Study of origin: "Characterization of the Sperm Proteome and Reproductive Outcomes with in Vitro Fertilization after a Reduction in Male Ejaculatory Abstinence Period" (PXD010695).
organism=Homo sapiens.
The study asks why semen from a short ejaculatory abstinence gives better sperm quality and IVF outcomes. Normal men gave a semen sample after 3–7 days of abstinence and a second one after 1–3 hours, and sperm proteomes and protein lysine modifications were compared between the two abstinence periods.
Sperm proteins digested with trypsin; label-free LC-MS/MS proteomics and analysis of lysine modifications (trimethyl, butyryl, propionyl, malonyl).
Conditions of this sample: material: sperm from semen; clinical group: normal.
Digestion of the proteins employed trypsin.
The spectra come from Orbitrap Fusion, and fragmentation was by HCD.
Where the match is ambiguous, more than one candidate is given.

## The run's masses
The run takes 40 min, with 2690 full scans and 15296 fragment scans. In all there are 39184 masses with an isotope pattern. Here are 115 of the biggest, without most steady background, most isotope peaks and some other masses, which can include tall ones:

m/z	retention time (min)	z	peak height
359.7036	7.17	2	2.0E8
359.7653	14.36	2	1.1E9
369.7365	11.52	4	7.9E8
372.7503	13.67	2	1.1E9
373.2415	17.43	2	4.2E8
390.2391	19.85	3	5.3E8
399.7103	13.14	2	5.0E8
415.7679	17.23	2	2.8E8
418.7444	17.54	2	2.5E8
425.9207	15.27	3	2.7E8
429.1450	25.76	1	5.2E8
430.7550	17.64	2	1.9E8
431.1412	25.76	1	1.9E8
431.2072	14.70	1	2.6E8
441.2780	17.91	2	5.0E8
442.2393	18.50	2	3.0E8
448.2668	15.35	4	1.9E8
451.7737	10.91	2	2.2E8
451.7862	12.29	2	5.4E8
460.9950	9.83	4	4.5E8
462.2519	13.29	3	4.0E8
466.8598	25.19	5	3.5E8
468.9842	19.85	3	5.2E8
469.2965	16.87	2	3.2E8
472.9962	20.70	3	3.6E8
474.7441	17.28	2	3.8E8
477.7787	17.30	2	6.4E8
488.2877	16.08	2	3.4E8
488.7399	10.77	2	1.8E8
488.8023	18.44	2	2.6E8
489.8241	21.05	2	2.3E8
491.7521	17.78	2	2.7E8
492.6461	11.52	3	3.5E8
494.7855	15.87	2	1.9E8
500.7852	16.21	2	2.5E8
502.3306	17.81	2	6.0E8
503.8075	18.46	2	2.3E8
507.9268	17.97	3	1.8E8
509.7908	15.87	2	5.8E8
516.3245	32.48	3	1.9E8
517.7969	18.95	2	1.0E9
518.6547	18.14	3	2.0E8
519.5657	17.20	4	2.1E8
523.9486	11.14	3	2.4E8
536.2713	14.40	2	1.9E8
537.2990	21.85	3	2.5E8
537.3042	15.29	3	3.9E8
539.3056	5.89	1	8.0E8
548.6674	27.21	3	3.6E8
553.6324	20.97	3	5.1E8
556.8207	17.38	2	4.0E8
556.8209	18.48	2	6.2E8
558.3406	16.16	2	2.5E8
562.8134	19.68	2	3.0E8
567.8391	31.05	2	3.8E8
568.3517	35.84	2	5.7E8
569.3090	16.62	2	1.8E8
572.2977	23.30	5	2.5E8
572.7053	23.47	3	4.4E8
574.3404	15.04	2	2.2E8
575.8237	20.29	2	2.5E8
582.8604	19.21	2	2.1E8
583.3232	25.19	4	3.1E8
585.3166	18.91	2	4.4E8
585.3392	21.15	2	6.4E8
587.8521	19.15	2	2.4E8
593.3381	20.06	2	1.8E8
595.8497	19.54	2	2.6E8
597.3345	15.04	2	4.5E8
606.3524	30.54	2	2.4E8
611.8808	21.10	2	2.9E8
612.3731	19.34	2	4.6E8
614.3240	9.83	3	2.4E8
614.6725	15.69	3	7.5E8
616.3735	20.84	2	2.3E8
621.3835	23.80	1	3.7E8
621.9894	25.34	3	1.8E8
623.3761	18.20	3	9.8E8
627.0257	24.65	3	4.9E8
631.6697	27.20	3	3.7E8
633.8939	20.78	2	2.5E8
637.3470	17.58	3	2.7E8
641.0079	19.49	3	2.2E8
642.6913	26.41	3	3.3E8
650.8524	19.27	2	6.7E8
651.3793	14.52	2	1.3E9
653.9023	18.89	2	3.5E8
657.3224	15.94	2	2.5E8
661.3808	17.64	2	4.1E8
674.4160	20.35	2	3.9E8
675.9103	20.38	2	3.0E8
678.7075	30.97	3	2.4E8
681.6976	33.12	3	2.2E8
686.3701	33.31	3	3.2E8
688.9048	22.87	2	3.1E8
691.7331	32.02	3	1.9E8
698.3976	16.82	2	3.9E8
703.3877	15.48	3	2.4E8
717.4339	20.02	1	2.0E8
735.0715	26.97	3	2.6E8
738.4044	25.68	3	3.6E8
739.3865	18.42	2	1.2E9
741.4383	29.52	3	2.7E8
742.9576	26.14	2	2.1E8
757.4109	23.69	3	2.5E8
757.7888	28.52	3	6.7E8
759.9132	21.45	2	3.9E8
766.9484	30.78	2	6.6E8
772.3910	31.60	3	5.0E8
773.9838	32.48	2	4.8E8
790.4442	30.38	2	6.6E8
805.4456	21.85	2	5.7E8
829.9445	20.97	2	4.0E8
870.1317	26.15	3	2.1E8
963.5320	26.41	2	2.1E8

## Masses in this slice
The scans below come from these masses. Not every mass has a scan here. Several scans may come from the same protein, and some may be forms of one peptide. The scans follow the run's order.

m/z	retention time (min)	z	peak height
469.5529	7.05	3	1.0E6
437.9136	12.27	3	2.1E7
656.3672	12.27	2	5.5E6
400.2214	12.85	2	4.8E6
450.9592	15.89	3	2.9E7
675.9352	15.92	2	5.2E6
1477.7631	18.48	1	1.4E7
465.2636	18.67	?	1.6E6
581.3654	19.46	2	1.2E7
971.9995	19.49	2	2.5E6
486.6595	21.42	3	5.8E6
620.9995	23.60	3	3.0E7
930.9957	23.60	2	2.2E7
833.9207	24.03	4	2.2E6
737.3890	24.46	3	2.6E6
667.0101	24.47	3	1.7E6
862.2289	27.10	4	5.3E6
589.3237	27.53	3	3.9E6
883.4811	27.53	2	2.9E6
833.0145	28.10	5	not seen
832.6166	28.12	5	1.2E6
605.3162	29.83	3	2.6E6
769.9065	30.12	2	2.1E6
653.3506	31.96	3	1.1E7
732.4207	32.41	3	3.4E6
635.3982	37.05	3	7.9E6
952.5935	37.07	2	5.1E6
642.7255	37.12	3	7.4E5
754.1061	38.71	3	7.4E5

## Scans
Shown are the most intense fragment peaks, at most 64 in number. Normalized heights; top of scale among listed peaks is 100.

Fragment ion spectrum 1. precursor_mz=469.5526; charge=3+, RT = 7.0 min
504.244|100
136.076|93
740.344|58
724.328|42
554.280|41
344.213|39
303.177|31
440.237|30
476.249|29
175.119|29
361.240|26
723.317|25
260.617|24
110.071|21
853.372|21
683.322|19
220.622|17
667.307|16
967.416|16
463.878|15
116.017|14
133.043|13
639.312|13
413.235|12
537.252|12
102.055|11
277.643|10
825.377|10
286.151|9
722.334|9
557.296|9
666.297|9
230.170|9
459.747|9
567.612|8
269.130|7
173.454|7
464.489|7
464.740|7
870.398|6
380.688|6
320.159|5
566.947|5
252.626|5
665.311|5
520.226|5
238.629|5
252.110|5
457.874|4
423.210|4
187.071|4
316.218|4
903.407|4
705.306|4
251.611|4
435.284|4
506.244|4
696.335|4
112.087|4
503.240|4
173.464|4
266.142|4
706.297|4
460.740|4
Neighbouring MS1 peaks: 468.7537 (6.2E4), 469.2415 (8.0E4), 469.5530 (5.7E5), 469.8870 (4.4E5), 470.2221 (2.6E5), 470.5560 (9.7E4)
Peak labels: [(175.119, "y1"), (303.177, "y2"), (440.237, "y3"), (220.622, "y3²⁺"), (554.280, "y4"), (277.643, "y4²⁺"), (683.322, "y5"), (740.344, "y6"), (903.407, "y7"), (344.213, "b1"), (504.244, "b2"), (667.307, "b3"), (724.328, "b4"), (853.372, "b5"), (967.416, "b6"), (286.151, "y2-NH3"), (423.210, "y3-NH3"), (537.252, "y4-NH3"), (269.130, "y4-NH3²⁺"), (665.311, "y5-H2O"), (666.297, "y5-NH3"), (722.334, "y6-H2O"), (723.317, "y6-NH3"), (316.218, "a1"), (476.249, "a2"), (639.312, "a3"), (696.335, "a4"), (825.377, "a5"), (463.878, "parent-NH3³⁺"), (187.071, "internal GE"), (252.110, "internal NH"), (102.055, "imm(E)"), (110.071, "imm(H)"), (112.087, "imm(R-NH3)"), (133.043, "imm(C(cam))"), (136.076, "imm(Y)"), (230.170, "cleaved tag")]
Best candidate: (tmt)-NC(cam)YGENHQR - very high

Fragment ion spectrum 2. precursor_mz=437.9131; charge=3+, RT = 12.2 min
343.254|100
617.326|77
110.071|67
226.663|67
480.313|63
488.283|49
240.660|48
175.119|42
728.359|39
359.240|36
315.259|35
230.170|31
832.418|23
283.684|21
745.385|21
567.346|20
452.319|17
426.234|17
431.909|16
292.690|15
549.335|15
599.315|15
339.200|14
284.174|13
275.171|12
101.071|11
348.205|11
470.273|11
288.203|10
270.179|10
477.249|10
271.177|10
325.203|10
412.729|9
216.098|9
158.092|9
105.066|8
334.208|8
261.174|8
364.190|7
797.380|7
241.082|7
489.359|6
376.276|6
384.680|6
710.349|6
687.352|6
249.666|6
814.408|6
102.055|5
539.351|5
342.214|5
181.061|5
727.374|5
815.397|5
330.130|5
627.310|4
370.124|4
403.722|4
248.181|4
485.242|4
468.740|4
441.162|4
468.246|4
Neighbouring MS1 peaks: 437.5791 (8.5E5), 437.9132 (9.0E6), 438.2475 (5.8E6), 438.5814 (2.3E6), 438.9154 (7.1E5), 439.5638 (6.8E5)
Peak labels: [(175.119, "y1"), (288.203, "y2"), (359.240, "y3"), (488.283, "y4"), (617.326, "y5"), (745.385, "y6"), (832.418, "y7"), (485.242, "y8²⁺"), (343.254, "b1"), (480.313, "b2"), (240.660, "b2²⁺"), (567.346, "b3"), (284.174, "b3²⁺"), (348.205, "b4²⁺"), (412.729, "b5²⁺"), (477.249, "b6²⁺"), (158.092, "y1-NH3"), (271.177, "y2-NH3"), (342.214, "y3-NH3"), (470.273, "y4-H2O"), (599.315, "y5-H2O"), (727.374, "y6-H2O"), (728.359, "y6-NH3"), (364.190, "y6-H2O²⁺"), (814.408, "y7-H2O"), (815.397, "y7-NH3"), (549.335, "b3-H2O"), (275.171, "b3-H2O²⁺"), (339.200, "b4-H2O²⁺"), (403.722, "b5-H2O²⁺"), (468.246, "b6-H2O²⁺"), (468.740, "b6-NH3²⁺"), (315.259, "a1"), (452.319, "a2"), (539.351, "a3"), (431.909, "parent-H2O³⁺"), (216.098, "internal SQ"), (330.130, "internal EEA"), (101.071, "imm(Q)"), (102.055, "imm(E)"), (110.071, "imm(H)"), (230.170, "cleaved tag")]
Best candidate: (tmt)-IHSQEEALR - very high

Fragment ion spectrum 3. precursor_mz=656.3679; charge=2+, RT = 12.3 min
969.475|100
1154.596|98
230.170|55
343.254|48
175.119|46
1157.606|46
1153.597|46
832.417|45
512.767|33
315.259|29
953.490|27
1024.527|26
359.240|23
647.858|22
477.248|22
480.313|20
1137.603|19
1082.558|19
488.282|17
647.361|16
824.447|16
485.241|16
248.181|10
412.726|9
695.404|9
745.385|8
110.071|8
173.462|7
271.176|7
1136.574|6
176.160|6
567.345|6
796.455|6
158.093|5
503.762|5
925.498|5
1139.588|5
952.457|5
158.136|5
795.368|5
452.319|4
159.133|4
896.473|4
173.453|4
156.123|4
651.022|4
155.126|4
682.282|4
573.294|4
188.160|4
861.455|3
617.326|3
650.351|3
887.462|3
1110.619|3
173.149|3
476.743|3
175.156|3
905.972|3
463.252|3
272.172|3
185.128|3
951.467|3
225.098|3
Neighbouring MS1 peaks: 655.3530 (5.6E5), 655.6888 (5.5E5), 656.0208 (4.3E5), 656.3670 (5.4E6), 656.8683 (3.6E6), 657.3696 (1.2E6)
The same neutral mass as scan 2, in a different charge state and at about the same time. The peaks in common include that scan's b6²⁺, y1, y3, y4, y5, y6, y7 and y8²⁺.
Peak labels: [(175.119, "y1"), (359.240, "y3"), (488.282, "y4"), (617.326, "y5"), (745.385, "y6"), (832.417, "y7"), (969.475, "y8"), (485.241, "y8²⁺"), (343.254, "b1"), (480.313, "b2"), (567.345, "b3"), (695.404, "b4"), (824.447, "b5"), (412.726, "b5²⁺"), (953.490, "b6"), (477.248, "b6²⁺"), (1024.527, "b7"), (512.767, "b7²⁺"), (1137.603, "b8"), (158.093, "y1-NH3"), (271.176, "y2-NH3"), (951.467, "y8-H2O"), (952.457, "y8-NH3"), (503.762, "b7-H2O²⁺"), (315.259, "a1"), (452.319, "a2"), (796.455, "a5"), (925.498, "a6"), (647.361, "parent-H2O²⁺"), (647.858, "parent-NH3²⁺"), (185.128, "internal AL"), (225.098, "internal HS"), (110.071, "imm(H)"), (230.170, "cleaved tag")]
Best candidate: (tmt)-IHSQEEALR - high

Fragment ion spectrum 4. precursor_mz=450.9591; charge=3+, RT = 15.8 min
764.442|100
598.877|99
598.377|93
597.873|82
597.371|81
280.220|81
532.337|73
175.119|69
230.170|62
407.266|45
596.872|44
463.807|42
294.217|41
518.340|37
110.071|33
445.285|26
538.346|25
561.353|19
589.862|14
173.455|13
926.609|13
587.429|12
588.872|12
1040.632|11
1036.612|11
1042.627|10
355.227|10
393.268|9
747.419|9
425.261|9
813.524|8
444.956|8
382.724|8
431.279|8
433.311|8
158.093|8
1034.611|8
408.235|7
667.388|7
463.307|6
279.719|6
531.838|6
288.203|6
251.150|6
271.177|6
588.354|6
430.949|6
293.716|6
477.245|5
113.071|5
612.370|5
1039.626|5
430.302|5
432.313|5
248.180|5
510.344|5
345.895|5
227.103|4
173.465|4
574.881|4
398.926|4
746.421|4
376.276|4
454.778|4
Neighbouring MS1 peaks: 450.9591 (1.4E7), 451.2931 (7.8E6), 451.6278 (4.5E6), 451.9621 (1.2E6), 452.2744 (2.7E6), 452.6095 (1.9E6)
Peak labels: [(175.119, "y1"), (288.203, "y2"), (425.261, "y3"), (538.346, "y4"), (667.388, "y5"), (764.442, "y6"), (382.724, "y6²⁺"), (587.429, "b1"), (294.217, "b1²⁺"), (813.524, "b3"), (407.266, "b3²⁺"), (926.609, "b4"), (463.807, "b4²⁺"), (532.337, "b5²⁺"), (158.093, "y1-NH3"), (271.177, "y2-NH3"), (408.235, "y3-NH3"), (747.419, "y6-NH3"), (444.956, "parent-H2O³⁺"), (445.285, "parent-NH3³⁺"), (227.103, "internal PE"), (251.150, "internal IH"), (477.245, "internal PEIH"), (110.071, "imm(H)"), (230.170, "cleaved tag")]
Best candidate: (tmt)-K(tmt)PEIHLR - very high

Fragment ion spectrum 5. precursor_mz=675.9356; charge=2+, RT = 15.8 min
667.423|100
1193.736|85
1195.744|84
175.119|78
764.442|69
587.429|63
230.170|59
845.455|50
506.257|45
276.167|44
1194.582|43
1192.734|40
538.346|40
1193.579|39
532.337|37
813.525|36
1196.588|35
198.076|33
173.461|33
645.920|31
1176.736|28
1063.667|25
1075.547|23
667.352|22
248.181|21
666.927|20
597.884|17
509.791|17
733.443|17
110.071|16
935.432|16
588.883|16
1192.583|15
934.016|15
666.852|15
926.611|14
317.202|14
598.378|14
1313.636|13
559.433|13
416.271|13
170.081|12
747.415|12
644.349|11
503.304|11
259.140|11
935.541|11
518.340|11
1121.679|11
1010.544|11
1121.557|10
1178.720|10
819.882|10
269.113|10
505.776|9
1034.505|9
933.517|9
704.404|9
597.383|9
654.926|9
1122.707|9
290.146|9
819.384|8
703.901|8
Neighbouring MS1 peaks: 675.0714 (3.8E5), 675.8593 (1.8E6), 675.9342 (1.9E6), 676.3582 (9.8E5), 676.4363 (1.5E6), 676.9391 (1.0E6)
The same neutral mass as scan 4, in a different charge state and at about the same time. Recurring here: that scan's b1, b3, b4, b5²⁺, y1, y4 and y6.
Peak labels: [(175.119, "y1"), (538.346, "y4"), (764.442, "y6"), (587.429, "b1"), (813.525, "b3"), (926.611, "b4"), (1063.667, "b5"), (532.337, "b5²⁺"), (588.883, "b6²⁺"), (747.415, "y6-NH3"), (559.433, "a1"), (666.927, "parent-H2O²⁺"), (667.423, "parent-NH3²⁺"), (110.071, "imm(H)"), (230.170, "cleaved tag")]
Best candidate: (tmt)-K(tmt)PEIHLR - very high

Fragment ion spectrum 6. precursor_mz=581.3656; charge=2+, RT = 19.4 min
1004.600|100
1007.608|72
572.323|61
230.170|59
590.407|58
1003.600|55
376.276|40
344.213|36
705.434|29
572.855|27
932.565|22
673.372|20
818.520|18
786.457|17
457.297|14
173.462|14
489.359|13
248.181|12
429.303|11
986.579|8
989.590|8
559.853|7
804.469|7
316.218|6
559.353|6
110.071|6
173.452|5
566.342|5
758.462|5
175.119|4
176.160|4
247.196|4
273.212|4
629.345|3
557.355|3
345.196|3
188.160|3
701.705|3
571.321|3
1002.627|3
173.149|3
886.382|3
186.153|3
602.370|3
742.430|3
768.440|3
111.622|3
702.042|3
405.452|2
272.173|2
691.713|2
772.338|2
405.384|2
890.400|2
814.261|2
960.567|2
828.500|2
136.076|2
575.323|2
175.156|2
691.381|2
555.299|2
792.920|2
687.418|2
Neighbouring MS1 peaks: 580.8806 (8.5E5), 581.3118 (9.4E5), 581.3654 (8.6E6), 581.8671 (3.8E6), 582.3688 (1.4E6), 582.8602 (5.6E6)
Peak labels: no assignments
Best candidate: no reliable match

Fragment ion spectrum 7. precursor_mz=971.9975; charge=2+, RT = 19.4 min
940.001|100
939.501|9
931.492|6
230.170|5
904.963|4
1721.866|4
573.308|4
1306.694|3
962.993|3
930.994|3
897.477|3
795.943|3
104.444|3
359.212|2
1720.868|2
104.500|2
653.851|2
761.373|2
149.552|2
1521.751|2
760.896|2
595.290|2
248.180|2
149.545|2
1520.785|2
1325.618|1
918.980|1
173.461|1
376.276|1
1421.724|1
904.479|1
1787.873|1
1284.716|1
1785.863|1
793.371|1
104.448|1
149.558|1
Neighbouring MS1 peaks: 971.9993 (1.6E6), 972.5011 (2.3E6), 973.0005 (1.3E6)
Peak labels: [(376.276, "y1"), (359.212, "b1"), (573.308, "b3"), (1325.618, "b9"), (1306.694, "y9-CH4SO"), (1421.724, "y10-CH4SO"), (1520.785, "y11-CH4SO"), (940.001, "parent-CH4SO²⁺"), (962.993, "parent-H2O²⁺"), (230.170, "cleaved tag")]
Best candidate: (tmt)-EVDEQM(ox)LNVQNK(tmt) and a sodium ion in place of a proton (+21.982 Da), position not fixed by the fragments - low

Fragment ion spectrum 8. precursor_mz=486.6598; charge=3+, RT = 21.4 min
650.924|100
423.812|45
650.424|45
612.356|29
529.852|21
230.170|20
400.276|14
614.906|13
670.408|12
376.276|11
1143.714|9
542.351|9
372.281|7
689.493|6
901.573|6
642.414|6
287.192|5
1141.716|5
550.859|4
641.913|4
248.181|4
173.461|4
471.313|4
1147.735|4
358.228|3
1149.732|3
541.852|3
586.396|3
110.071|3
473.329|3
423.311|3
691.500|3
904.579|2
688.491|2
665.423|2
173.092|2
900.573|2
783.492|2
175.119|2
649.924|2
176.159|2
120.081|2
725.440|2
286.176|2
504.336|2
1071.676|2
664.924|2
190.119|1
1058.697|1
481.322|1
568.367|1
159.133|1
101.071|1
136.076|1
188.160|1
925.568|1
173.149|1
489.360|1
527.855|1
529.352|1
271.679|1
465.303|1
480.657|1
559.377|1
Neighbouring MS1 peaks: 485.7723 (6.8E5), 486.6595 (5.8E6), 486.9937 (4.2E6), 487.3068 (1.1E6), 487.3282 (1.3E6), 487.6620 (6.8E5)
Peak labels: [(376.276, "y1"), (423.812, "y3²⁺"), (481.322, "y4²⁺"), (1058.697, "y5"), (529.852, "y5²⁺"), (586.396, "y6²⁺"), (287.192, "b1"), (400.276, "b2"), (612.356, "b4"), (725.440, "b5"), (541.852, "b6²⁺"), (372.281, "a2"), (480.657, "parent-H2O³⁺"), (230.170, "cleaved tag")]
Best candidate: (tmt)-GLPDLK(tmt)K(tmt) - very high

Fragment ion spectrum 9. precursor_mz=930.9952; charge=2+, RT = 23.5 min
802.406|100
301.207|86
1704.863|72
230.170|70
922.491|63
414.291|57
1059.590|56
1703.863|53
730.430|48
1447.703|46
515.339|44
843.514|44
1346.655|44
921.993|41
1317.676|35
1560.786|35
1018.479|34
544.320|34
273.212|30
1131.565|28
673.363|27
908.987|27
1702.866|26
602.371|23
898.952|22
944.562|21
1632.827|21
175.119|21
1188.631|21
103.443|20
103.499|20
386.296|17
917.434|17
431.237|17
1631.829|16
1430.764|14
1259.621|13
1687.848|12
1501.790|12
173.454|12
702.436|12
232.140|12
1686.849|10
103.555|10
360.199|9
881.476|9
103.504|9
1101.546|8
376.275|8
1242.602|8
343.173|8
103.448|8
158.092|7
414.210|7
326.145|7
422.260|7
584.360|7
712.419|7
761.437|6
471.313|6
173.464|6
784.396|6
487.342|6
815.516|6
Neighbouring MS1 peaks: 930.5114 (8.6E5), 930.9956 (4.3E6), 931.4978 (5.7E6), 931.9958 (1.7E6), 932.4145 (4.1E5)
Peak labels: [(175.119, "y1"), (232.140, "y2"), (360.199, "y3"), (431.237, "y4"), (544.320, "y5"), (673.363, "y6"), (802.406, "y7"), (917.434, "y8"), (1018.479, "y9"), (1131.565, "y10"), (1259.621, "y11"), (1346.655, "y12"), (1447.703, "y13"), (1560.786, "y14"), (301.207, "b1"), (414.291, "b2"), (515.339, "b3"), (602.371, "b4"), (730.430, "b5"), (843.514, "b6"), (944.562, "b7"), (1059.590, "b8"), (1188.631, "b9"), (1317.676, "b10"), (1430.764, "b11"), (1501.790, "b12"), (158.092, "y1-NH3"), (343.173, "y3-NH3"), (414.210, "y4-NH3"), (784.396, "y7-H2O"), (1242.602, "y11-NH3"), (584.360, "b4-H2O"), (712.419, "b5-H2O"), (273.212, "a1"), (386.296, "a2"), (487.342, "a3"), (702.436, "a5"), (815.516, "a6"), (921.993, "parent-H2O²⁺"), (922.491, "parent-NH3²⁺"), (230.170, "cleaved tag")]
Best candidate: (tmt)-ALTSQLTDEELAQGR - very high

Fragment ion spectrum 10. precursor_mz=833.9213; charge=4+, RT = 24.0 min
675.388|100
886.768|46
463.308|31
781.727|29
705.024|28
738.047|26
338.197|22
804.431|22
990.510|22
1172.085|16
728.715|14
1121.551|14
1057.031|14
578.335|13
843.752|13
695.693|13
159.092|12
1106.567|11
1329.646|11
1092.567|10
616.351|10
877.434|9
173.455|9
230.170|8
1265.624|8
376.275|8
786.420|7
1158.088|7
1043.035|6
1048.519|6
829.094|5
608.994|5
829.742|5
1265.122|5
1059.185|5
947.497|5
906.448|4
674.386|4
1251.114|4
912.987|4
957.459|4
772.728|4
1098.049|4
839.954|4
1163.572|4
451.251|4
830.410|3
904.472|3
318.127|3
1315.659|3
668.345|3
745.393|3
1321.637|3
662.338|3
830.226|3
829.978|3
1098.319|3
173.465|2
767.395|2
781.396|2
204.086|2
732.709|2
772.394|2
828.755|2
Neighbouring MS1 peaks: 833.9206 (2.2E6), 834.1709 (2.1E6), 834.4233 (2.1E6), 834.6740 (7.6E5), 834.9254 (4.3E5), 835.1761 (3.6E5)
Peak labels: [(376.275, "y1"), (463.308, "y2"), (578.335, "y3"), (675.388, "y4"), (338.197, "y4²⁺"), (804.431, "y5"), (990.510, "y6"), (1121.551, "y7"), (906.448, "y20³⁺"), (616.351, "b3"), (745.393, "b4"), (451.251, "b5²⁺"), (912.987, "b13²⁺"), (608.994, "b13³⁺"), (662.338, "b14³⁺"), (1057.031, "b15²⁺"), (705.024, "b15³⁺"), (1106.567, "b16²⁺"), (738.047, "b16³⁺"), (1172.085, "b17²⁺"), (781.727, "b17³⁺"), (1265.122, "b18²⁺"), (843.752, "b18³⁺"), (1329.646, "b19²⁺"), (886.768, "b19³⁺"), (957.459, "b21³⁺"), (786.420, "y5-H2O"), (839.954, "b12-NH3²⁺"), (904.472, "b13-NH3²⁺"), (1048.519, "b15-NH3²⁺"), (1098.049, "b16-NH3²⁺"), (1163.572, "b17-NH3²⁺"), (318.127, "internal MW"), (159.092, "imm(W)"), (230.170, "cleaved tag"), (1265.624, "b18²⁺ iso1")]
Best candidate: (ac)-SK(tmt)EERPGREEILEC(cam)QVMWEPDSK(tmt) - very high

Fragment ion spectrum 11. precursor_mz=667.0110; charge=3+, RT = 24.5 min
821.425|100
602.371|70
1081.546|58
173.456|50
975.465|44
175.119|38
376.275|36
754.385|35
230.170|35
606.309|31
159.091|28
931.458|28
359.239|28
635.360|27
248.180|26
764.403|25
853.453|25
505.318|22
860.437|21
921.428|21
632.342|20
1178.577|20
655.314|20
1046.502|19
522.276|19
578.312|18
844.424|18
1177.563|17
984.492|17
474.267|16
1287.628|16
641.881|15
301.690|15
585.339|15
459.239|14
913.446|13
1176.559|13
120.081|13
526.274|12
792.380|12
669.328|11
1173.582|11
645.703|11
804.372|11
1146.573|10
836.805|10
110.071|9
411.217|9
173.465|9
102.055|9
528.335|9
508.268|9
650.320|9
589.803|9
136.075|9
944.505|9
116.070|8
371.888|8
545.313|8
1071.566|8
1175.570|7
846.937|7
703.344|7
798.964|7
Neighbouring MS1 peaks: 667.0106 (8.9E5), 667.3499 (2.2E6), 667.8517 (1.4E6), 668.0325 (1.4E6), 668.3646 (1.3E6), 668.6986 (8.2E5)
Peak labels: [(175.119, "y1"), (526.274, "y4"), (655.314, "y5"), (754.385, "y6"), (853.453, "y7"), (984.492, "y8"), (1081.546, "y9"), (589.803, "y10²⁺"), (522.276, "b2"), (635.360, "b3"), (764.403, "b4"), (821.425, "b5"), (1146.573, "b8"), (508.268, "y4-H2O"), (102.055, "imm(E)"), (110.071, "imm(H)"), (136.075, "imm(Y)"), (230.170, "cleaved tag")]
Best candidate: (tmt)-EYLEGPPMVVEVHDR - very high

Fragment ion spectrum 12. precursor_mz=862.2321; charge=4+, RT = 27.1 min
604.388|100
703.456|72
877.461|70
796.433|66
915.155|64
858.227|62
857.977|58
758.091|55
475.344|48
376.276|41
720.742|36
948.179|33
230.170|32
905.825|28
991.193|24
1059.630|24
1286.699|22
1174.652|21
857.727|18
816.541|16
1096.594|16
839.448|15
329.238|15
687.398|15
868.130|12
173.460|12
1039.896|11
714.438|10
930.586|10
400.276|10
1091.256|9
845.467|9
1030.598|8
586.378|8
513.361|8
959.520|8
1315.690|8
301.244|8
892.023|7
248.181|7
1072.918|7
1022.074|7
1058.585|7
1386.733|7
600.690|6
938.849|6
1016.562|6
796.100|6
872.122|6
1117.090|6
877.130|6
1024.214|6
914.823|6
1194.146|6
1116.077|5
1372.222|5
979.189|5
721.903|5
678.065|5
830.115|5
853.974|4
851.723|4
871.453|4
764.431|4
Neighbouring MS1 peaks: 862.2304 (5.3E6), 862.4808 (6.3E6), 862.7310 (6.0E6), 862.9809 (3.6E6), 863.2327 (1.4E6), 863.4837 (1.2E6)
Peak labels: [(376.276, "y1"), (475.344, "y2"), (604.388, "y3"), (703.456, "y4"), (816.541, "y5"), (930.586, "y6"), (1059.630, "y7"), (1174.652, "y8"), (1386.733, "y10"), (720.742, "y14³⁺"), (1039.896, "y23³⁺"), (329.238, "b1"), (400.276, "b2"), (513.361, "b3"), (714.438, "b5"), (959.520, "b7"), (1058.585, "b8"), (1286.699, "b10"), (721.903, "b11²⁺"), (600.690, "b12³⁺"), (1030.598, "b14²⁺"), (687.398, "b14³⁺"), (758.091, "b16³⁺"), (1194.146, "b17²⁺"), (796.433, "b17³⁺"), (839.448, "b18³⁺"), (1315.690, "b19²⁺"), (877.461, "b19³⁺"), (1372.222, "b20²⁺"), (915.155, "b20³⁺"), (948.179, "b21³⁺"), (991.193, "b22³⁺"), (1024.214, "b23³⁺"), (586.378, "y3-H2O"), (892.023, "b12-NH3²⁺"), (1022.074, "b14-NH3²⁺"), (301.244, "a1"), (857.727, "parent-H2O⁴⁺"), (857.977, "parent-NH3⁴⁺"), (230.170, "cleaved tag"), (858.227, "parent-NH3⁴⁺ iso1")]
Best candidate: (tmt)-VALSNMNVIDRK(tmt)PYPDDENLVEVK(tmt) - very high

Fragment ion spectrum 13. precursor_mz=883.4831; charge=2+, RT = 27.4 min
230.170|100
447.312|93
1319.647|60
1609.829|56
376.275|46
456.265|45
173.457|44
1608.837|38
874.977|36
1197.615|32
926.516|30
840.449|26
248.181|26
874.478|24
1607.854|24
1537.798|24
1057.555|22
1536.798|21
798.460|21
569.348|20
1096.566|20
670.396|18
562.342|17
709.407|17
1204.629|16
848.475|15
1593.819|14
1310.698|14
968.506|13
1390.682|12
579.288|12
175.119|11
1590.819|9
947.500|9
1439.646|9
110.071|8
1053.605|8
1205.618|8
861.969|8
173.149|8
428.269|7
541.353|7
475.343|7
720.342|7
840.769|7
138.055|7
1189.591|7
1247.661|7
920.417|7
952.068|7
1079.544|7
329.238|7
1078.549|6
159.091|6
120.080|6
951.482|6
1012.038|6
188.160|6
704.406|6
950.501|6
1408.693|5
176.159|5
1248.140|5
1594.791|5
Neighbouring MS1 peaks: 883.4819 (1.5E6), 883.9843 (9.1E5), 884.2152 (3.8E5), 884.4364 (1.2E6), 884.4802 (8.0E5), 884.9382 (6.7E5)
Peak labels: [(376.275, "y1"), (447.312, "y2"), (562.342, "y3"), (709.407, "y4"), (840.449, "y5"), (968.506, "y6"), (1096.566, "y7"), (1197.615, "y8"), (1310.698, "y9"), (456.265, "b2"), (569.348, "b3"), (670.396, "b4"), (798.460, "b5"), (926.516, "b6"), (1057.555, "b7"), (1204.629, "b8"), (1319.647, "b9"), (1390.682, "b10"), (950.501, "y6-H2O"), (951.482, "y6-NH3"), (1078.549, "y7-H2O"), (1079.544, "y7-NH3"), (428.269, "a2"), (541.353, "a3"), (874.478, "parent-H2O²⁺"), (120.080, "imm(F)"), (230.170, "cleaved tag"), (874.977, "parent-H2O²⁺ iso1")]
Best candidate: (tmt)-PELTQQMFDAK(tmt) - very high

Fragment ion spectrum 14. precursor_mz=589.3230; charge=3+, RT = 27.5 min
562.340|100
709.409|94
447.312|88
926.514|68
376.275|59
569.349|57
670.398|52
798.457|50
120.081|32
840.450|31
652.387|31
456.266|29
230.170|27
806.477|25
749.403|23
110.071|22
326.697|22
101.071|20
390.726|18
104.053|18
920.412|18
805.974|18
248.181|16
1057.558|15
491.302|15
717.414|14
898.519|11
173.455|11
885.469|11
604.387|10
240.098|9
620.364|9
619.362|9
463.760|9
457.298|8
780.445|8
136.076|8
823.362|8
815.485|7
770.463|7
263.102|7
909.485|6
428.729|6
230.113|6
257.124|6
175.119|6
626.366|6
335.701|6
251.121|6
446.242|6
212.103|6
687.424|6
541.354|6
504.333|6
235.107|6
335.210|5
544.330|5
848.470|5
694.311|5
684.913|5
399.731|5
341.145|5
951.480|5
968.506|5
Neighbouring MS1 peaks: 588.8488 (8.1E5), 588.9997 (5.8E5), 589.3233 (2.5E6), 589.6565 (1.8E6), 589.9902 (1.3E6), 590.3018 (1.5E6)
The same neutral mass as scan 13, at another charge and at about the same time. The peaks in common include scan 13's b6, b7, y1, y2, y3, y4, y5 and y6.
Peak labels: [(376.275, "y1"), (447.312, "y2"), (562.340, "y3"), (709.409, "y4"), (840.450, "y5"), (968.506, "y6"), (456.266, "b2"), (569.349, "b3"), (670.398, "b4"), (798.457, "b5"), (926.514, "b6"), (1057.558, "b7"), (544.330, "y3-H2O"), (951.480, "y6-NH3"), (652.387, "b4-H2O"), (780.445, "b5-H2O"), (909.485, "b6-NH3"), (541.354, "a3"), (770.463, "a5"), (898.519, "a6"), (212.103, "internal TQ-H2O"), (230.113, "internal TQ"), (235.107, "internal FD-CO"), (257.124, "internal QQ"), (263.102, "internal FD"), (101.071, "imm(Q)"), (104.053, "imm(M)"), (120.081, "imm(F)"), (230.170, "cleaved tag")]
Best candidate: (tmt)-PELTQQMFDAK(tmt) - very high

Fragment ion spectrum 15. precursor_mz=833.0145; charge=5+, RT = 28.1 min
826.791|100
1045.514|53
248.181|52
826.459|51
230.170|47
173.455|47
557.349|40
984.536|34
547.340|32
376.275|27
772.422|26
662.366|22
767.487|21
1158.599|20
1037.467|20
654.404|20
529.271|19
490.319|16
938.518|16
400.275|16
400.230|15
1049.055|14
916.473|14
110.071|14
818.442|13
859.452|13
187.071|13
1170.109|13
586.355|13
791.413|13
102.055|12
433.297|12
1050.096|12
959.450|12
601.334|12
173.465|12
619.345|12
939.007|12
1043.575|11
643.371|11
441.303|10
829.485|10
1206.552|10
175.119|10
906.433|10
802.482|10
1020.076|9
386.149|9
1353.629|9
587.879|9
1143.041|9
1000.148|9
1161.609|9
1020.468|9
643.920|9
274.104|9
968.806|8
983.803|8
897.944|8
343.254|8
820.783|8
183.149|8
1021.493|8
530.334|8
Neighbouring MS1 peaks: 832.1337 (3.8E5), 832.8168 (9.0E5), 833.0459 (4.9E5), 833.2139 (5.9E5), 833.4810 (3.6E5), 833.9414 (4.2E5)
Peak labels: [(376.275, "y1"), (490.319, "y2"), (547.340, "y3"), (662.366, "y4"), (791.413, "y5"), (906.433, "y6"), (1020.468, "y7"), (1206.552, "y8"), (1353.629, "y9"), (1037.467, "y15²⁺"), (400.275, "b2"), (586.355, "b3"), (643.371, "b4"), (772.422, "b5"), (859.452, "b6"), (916.473, "b7"), (1045.514, "b8"), (1158.599, "b9"), (1043.575, "b15²⁺"), (274.104, "internal GES"), (386.149, "internal PC(cam)Q"), (601.334, "internal C(cam)TK(tmt)-H2O"), (619.345, "internal C(cam)TK(tmt)"), (102.055, "imm(E)"), (110.071, "imm(H)"), (230.170, "cleaved tag")]
Best candidate: (tmt)-AVWGESGELVC(cam)TK(tmt)PIPC(cam)QPTHFWNDEN(deam)GNK(tmt) as its M+2 isotope - high

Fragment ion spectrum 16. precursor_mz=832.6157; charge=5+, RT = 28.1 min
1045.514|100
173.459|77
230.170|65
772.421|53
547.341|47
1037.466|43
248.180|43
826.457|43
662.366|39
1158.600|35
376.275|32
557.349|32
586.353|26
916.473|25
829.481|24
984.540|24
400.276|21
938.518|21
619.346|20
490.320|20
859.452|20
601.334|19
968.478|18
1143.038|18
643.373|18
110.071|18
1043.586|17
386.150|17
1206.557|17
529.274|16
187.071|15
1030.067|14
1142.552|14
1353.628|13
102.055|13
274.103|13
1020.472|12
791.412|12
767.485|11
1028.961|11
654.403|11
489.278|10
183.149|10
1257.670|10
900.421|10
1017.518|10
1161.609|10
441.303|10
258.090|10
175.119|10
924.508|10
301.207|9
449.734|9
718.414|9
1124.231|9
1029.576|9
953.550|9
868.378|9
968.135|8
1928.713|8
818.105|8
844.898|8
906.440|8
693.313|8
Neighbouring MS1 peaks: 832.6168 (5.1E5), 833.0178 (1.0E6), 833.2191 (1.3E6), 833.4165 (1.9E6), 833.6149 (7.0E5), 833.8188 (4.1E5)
Peak labels: [(376.275, "y1"), (490.320, "y2"), (547.341, "y3"), (662.366, "y4"), (791.412, "y5"), (906.440, "y6"), (1020.472, "y7"), (1206.557, "y8"), (1353.628, "y9"), (844.898, "y12²⁺"), (1037.466, "y15²⁺"), (968.135, "y20³⁺"), (301.207, "b1"), (400.276, "b2"), (586.353, "b3"), (643.373, "b4"), (772.421, "b5"), (859.452, "b6"), (916.473, "b7"), (1045.514, "b8"), (1158.600, "b9"), (1257.670, "b10"), (1043.586, "b15²⁺"), (900.421, "y13-NH3²⁺"), (1028.961, "y15-NH3²⁺"), (1017.518, "a8"), (187.071, "internal GE"), (258.090, "internal PC(cam)"), (274.103, "internal GES"), (386.150, "internal PC(cam)Q"), (601.334, "internal C(cam)TK(tmt)-H2O"), (619.346, "internal C(cam)TK(tmt)"), (718.414, "internal VC(cam)TK(tmt)"), (102.055, "imm(E)"), (110.071, "imm(H)"), (230.170, "cleaved tag"), (968.478, "y20³⁺ iso1")]
Best candidate: (tmt)-AVWGESGELVC(cam)TK(tmt)PIPC(cam)QPTHFWNDEN(deam)GNK(tmt) - very high

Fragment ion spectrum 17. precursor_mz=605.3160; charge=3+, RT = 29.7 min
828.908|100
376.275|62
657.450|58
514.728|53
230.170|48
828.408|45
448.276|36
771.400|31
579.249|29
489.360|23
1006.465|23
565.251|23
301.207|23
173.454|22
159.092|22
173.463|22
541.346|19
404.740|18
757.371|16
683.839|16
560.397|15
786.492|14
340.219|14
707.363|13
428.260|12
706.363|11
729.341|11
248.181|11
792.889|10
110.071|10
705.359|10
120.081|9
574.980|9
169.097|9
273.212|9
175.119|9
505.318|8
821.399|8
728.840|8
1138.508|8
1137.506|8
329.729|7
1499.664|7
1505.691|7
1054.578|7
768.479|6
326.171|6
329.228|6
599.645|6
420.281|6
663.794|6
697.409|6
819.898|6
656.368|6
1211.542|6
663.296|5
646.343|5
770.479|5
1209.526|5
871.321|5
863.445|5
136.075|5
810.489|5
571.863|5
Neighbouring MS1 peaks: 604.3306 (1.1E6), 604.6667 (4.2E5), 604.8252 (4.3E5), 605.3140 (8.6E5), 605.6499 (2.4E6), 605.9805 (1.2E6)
Peak labels: [(376.275, "y1"), (489.360, "y2"), (560.397, "y3"), (657.450, "y4"), (329.228, "y4²⁺"), (786.492, "y5"), (683.839, "y9²⁺"), (757.371, "y10²⁺"), (301.207, "b1"), (448.276, "b2"), (705.359, "b4"), (768.479, "y5-H2O"), (273.212, "a1"), (420.281, "a2"), (599.645, "parent-NH3³⁺"), (120.081, "imm(F)"), (159.092, "imm(W)"), (230.170, "cleaved tag")]
Best candidate: (tmt)-AFPC(cam)WDEPAIK(tmt) plus a sodium ion in place of a proton (+21.982 Da), site not determined - high

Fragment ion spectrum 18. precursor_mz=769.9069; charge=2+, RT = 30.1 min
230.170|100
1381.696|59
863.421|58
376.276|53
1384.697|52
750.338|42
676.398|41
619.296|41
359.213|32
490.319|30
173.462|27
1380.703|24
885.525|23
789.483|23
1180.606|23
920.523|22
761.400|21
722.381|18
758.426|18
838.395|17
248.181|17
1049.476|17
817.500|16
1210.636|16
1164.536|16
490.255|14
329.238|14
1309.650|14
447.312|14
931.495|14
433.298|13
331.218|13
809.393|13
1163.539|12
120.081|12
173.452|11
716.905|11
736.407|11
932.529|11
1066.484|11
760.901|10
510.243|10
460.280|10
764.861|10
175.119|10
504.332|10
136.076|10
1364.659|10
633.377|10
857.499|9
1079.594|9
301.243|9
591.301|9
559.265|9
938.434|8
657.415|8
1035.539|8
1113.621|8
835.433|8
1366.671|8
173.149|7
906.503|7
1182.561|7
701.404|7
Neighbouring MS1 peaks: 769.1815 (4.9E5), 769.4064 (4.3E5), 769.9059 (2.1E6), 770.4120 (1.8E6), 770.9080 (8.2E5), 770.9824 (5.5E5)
Peak labels: [(376.276, "y1"), (490.319, "y2"), (676.398, "y3"), (789.483, "y4"), (920.523, "y5"), (1180.606, "y7"), (359.213, "b1"), (490.255, "b2"), (619.296, "b3"), (750.338, "b4"), (863.421, "b5"), (1163.539, "b7"), (331.218, "a1"), (591.301, "a3"), (760.901, "parent-H2O²⁺"), (761.400, "parent-NH3²⁺"), (230.170, "cleaved tag"), (1164.536, "b7 iso1")]
Best candidate: (tmt)-EMEMLWNK(tmt) - very high
Probably mixed in: (tmt)-VMFDALEQK(tmt) (2+), giving b2 460.280, y2 504.332, y3 633.377, y5 817.500, y6 932.529, b7 1035.539, y7 1079.594, y8 1210.636

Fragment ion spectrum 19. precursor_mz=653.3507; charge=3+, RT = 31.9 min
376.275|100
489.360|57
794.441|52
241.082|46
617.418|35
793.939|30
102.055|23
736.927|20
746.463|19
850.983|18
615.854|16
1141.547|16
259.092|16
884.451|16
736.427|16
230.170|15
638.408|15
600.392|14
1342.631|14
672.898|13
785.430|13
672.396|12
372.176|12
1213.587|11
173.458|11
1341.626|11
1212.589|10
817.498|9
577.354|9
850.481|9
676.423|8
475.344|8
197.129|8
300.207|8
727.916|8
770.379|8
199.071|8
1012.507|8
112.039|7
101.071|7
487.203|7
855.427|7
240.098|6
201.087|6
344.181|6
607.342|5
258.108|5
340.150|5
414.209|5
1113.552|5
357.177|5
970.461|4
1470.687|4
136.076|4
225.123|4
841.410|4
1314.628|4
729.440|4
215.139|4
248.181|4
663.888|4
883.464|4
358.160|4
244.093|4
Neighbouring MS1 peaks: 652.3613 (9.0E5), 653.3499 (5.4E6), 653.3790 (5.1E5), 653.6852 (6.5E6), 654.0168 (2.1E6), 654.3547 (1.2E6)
Peak labels: [(376.275, "y1"), (489.360, "y2"), (617.418, "y3"), (746.463, "y4"), (817.498, "y5"), (615.854, "y8²⁺"), (672.396, "y9²⁺"), (736.427, "y10²⁺"), (793.939, "y11²⁺"), (850.481, "y12²⁺"), (259.092, "b2"), (372.176, "b3"), (487.203, "b4"), (884.451, "b7"), (1012.507, "b8"), (1141.547, "b9"), (1212.589, "b10"), (1341.626, "b11"), (600.392, "y3-NH3"), (729.440, "y4-NH3"), (607.342, "y8-NH3²⁺"), (663.888, "y9-NH3²⁺"), (727.916, "y10-NH3²⁺"), (785.430, "y11-NH3²⁺"), (241.082, "b2-H2O"), (102.055, "a1"), (344.181, "a3"), (1113.552, "a9"), (201.087, "internal EA"), (240.098, "internal QE-H2O"), (244.093, "internal DQ"), (258.108, "internal QE"), (340.150, "internal ELD-H2O"), (357.177, "internal LDQ"), (358.160, "internal ELD"), (414.209, "internal RQE"), (101.071, "imm(Q)"), (230.170, "cleaved tag"), (672.898, "y9²⁺ iso1"), (736.927, "y10²⁺ iso1"), (794.441, "y11²⁺ iso1"), (1213.587, "b10 iso1"), (1342.631, "b11 iso1")]
Best candidate: (ac)-SELDQLRQEAEQLK(tmt) - very high

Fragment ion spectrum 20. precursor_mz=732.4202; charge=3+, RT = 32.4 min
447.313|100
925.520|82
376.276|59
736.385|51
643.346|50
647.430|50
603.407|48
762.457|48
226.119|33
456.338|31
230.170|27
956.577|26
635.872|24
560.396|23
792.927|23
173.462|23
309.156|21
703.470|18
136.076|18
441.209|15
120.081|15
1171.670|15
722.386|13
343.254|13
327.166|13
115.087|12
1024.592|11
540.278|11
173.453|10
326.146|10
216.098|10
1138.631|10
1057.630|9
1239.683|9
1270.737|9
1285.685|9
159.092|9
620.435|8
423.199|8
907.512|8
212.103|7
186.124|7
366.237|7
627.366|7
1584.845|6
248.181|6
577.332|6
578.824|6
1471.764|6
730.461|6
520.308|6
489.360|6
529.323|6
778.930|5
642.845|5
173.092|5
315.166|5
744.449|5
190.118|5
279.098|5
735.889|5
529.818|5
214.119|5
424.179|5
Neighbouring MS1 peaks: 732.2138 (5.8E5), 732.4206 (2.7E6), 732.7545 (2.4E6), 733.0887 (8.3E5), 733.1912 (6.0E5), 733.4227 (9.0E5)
Peak labels: [(376.276, "y1"), (447.313, "y2"), (560.396, "y3"), (647.430, "y4"), (762.457, "y5"), (925.520, "y6"), (1024.592, "y7"), (1138.631, "y8"), (1239.683, "y9"), (343.254, "b1"), (456.338, "b2"), (603.407, "b3"), (956.577, "b6"), (1057.630, "b7"), (1171.670, "b8"), (1270.737, "b9"), (744.449, "y5-H2O"), (907.512, "y6-H2O"), (186.124, "internal NV-CO"), (214.119, "internal NV"), (216.098, "internal TN"), (226.119, "internal QP"), (279.098, "internal YD"), (309.156, "internal PQT-H2O"), (315.166, "internal TNV"), (327.166, "internal PQT"), (441.209, "internal PQTN"), (540.278, "internal PQTNV"), (120.081, "imm(F)"), (136.076, "imm(Y)"), (230.170, "cleaved tag")]
Best candidate: (tmt)-ILFQPQTNVYDSLAK(tmt) - very high

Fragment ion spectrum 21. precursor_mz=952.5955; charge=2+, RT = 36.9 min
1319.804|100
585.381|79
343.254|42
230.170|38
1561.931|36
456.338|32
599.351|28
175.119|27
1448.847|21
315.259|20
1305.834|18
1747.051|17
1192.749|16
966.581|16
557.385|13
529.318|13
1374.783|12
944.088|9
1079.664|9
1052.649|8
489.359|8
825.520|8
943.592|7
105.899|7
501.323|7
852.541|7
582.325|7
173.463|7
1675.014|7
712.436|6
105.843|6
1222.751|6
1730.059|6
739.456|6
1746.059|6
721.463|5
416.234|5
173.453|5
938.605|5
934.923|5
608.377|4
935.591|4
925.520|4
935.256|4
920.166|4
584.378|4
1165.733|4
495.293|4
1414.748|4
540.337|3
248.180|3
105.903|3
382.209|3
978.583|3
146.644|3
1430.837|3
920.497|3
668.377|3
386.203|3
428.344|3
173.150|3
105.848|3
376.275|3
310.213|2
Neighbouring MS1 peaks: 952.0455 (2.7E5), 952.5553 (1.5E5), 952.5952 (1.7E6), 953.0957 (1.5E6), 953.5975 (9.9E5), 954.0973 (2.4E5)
Peak labels: [(175.119, "y1"), (599.351, "y5"), (712.436, "y6"), (825.520, "y7"), (938.605, "y8"), (1052.649, "y9"), (1165.733, "y10"), (1222.751, "y11"), (1319.804, "y12"), (1448.847, "y13"), (1561.931, "y14"), (343.254, "b1"), (456.338, "b2"), (585.381, "b3"), (739.456, "b5"), (852.541, "b6"), (966.581, "b7"), (1079.664, "b8"), (1192.749, "b9"), (1305.834, "b10"), (1730.059, "b14"), (386.203, "y3-NH3"), (582.325, "y5-NH3"), (1430.837, "y13-H2O"), (315.259, "a1"), (428.344, "a2"), (557.385, "a3"), (943.592, "parent-H2O²⁺"), (310.213, "internal IPV"), (382.209, "internal PGLN"), (495.293, "internal PGLNI"), (608.377, "internal PGLNIL"), (230.170, "cleaved tag"), (944.088, "parent-H2O²⁺ iso1")]
Best candidate: (tmt)-ILEPGLNILIPVLDR - very high

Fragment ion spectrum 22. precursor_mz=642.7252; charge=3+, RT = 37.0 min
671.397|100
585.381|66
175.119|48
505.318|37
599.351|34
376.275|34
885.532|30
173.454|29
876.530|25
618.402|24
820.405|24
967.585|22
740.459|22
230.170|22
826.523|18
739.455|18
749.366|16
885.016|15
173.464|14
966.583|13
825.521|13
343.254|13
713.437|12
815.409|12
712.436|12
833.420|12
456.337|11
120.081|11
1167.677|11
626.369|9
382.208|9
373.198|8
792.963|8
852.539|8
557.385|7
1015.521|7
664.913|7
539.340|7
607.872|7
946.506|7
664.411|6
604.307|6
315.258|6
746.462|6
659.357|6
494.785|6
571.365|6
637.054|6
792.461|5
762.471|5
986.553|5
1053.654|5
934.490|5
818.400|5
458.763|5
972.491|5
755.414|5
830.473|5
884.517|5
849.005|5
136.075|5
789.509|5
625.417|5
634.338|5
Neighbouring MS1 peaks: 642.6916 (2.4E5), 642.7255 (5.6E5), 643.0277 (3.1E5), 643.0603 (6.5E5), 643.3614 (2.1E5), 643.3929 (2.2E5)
Peak labels: no assignments
Best candidate: unidentified

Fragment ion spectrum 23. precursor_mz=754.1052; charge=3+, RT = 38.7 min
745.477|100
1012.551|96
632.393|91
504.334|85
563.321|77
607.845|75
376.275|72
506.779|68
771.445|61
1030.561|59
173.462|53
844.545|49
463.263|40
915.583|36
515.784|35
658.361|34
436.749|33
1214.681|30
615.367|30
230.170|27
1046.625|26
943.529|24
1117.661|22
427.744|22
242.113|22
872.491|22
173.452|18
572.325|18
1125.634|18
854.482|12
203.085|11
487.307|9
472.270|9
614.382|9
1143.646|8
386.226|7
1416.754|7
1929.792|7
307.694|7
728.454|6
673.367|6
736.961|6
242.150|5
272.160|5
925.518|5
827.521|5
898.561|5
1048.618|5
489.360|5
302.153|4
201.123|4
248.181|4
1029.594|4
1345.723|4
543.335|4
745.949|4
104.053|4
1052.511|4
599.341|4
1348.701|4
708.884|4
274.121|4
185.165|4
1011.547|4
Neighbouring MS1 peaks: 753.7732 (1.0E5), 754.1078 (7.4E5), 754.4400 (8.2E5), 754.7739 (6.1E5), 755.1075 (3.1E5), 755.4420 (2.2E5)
Peak labels: [(376.275, "y1"), (504.334, "y2"), (632.393, "y3"), (745.477, "y4"), (844.545, "y5"), (915.583, "y6"), (1046.625, "y7"), (1117.661, "y8"), (543.335, "b3"), (658.361, "b4"), (771.445, "b5"), (872.491, "b6"), (943.529, "b7"), (1030.561, "b8"), (1143.646, "b9"), (1214.681, "b10"), (1345.723, "b11"), (1416.754, "b12"), (487.307, "y2-NH3"), (614.382, "y3-H2O"), (615.367, "y3-NH3"), (728.454, "y4-NH3"), (827.521, "y5-NH3"), (898.561, "y6-NH3"), (1029.594, "y7-NH3"), (854.482, "b6-H2O"), (925.518, "b7-H2O"), (1012.551, "b8-H2O"), (1125.634, "b9-H2O"), (201.123, "internal SI"), (203.085, "internal AM"), (242.150, "internal IQ"), (272.160, "internal ASI"), (274.121, "internal AMA"), (302.153, "internal MAV"), (104.053, "imm(M)"), (230.170, "cleaved tag")]
Best candidate: (tmt)-ALEDITASIAMAVIQQK(tmt) - very high

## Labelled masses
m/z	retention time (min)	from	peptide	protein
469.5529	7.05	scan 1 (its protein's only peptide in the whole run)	(tmt)-NC(cam)YGENHQR	NUB1 (rests on one peptide)
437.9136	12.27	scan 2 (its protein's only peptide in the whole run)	(tmt)-IHSQEEALR	PDXK (rests on one peptide)
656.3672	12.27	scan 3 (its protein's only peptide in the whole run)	(tmt)-IHSQEEALR	PDXK (rests on one peptide)
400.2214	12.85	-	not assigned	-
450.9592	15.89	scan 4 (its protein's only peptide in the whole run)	(tmt)-K(tmt)PEIHLR	GLB1L (rests on one peptide)
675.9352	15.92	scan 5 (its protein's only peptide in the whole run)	(tmt)-K(tmt)PEIHLR	GLB1L (rests on one peptide)
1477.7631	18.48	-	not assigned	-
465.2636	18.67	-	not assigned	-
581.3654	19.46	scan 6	not assigned	-
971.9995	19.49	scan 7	(tmt)-EVDEQM(ox)LNVQNK(tmt) + a sodium ion in place of a proton (+21.982 Da) (site open) (only a guess)	TUBB4B (or a close relative), if the peptide is right
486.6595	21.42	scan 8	(tmt)-GLPDLK(tmt)K(tmt)	AACS
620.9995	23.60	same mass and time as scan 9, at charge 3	(tmt)-ALTSQLTDEELAQGR	ME2
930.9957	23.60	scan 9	(tmt)-ALTSQLTDEELAQGR	ME2
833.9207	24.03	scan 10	(ac)-SK(tmt)EERPGREEILEC(cam)QVMWEPDSK(tmt)	AACS
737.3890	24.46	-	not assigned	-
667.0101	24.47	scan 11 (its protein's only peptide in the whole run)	(tmt)-EYLEGPPMVVEVHDR	Uncharacterized protein FLJ43738 (Q6ZUG5) (rests on one peptide)
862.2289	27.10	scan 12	(tmt)-VALSNMNVIDRK(tmt)PYPDDENLVEVK(tmt)	NPEPPS (or a close relative)
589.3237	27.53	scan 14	(tmt)-PELTQQMFDAK(tmt)	TUBB4B (or a close relative)
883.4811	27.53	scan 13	(tmt)-PELTQQMFDAK(tmt)	TUBB4B (or a close relative)
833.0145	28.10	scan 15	(tmt)-AVWGESGELVC(cam)TK(tmt)PIPC(cam)QPTHFWNDEN(deam)GNK(tmt) as its M+2 isotope	AACS
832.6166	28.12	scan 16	(tmt)-AVWGESGELVC(cam)TK(tmt)PIPC(cam)QPTHFWNDEN(deam)GNK(tmt)	AACS
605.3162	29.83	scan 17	(tmt)-AFPC(cam)WDEPAIK(tmt) with a sodium ion in place of a proton (+21.982 Da) (unlocalised)	NPEPPS
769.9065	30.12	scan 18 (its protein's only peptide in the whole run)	(tmt)-EMEMLWNK(tmt)	CCDC196 (rests on one peptide)
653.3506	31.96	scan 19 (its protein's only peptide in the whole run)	(ac)-SELDQLRQEAEQLK(tmt)	GNB1 (rests on one peptide)
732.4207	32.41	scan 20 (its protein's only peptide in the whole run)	(tmt)-ILFQPQTNVYDSLAK(tmt)	SEC24D (rests on one peptide)
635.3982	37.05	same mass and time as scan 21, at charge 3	(tmt)-ILEPGLNILIPVLDR	STOML2
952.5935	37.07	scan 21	(tmt)-ILEPGLNILIPVLDR	STOML2
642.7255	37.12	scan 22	not assigned	-
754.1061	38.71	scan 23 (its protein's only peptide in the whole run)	(tmt)-ALEDITASIAMAVIQQK(tmt)	GEMIN4 (rests on one peptide)

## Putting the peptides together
- Scans 8, 10, 15 and 16: 3 peptides of Acetoacetyl-CoA synthetase (AACS, Q86V21). These scans cover residues 2-24, 229-235 and 477-506 of its 672 residues.
- Scans 12 and 17: 2 peptides of Puromycin-sensitive aminopeptidase (NPEPPS, P55786). These scans cover residues 187-197 and 211-234 of its 919 residues. 1 of the peptides could also come from a close relative.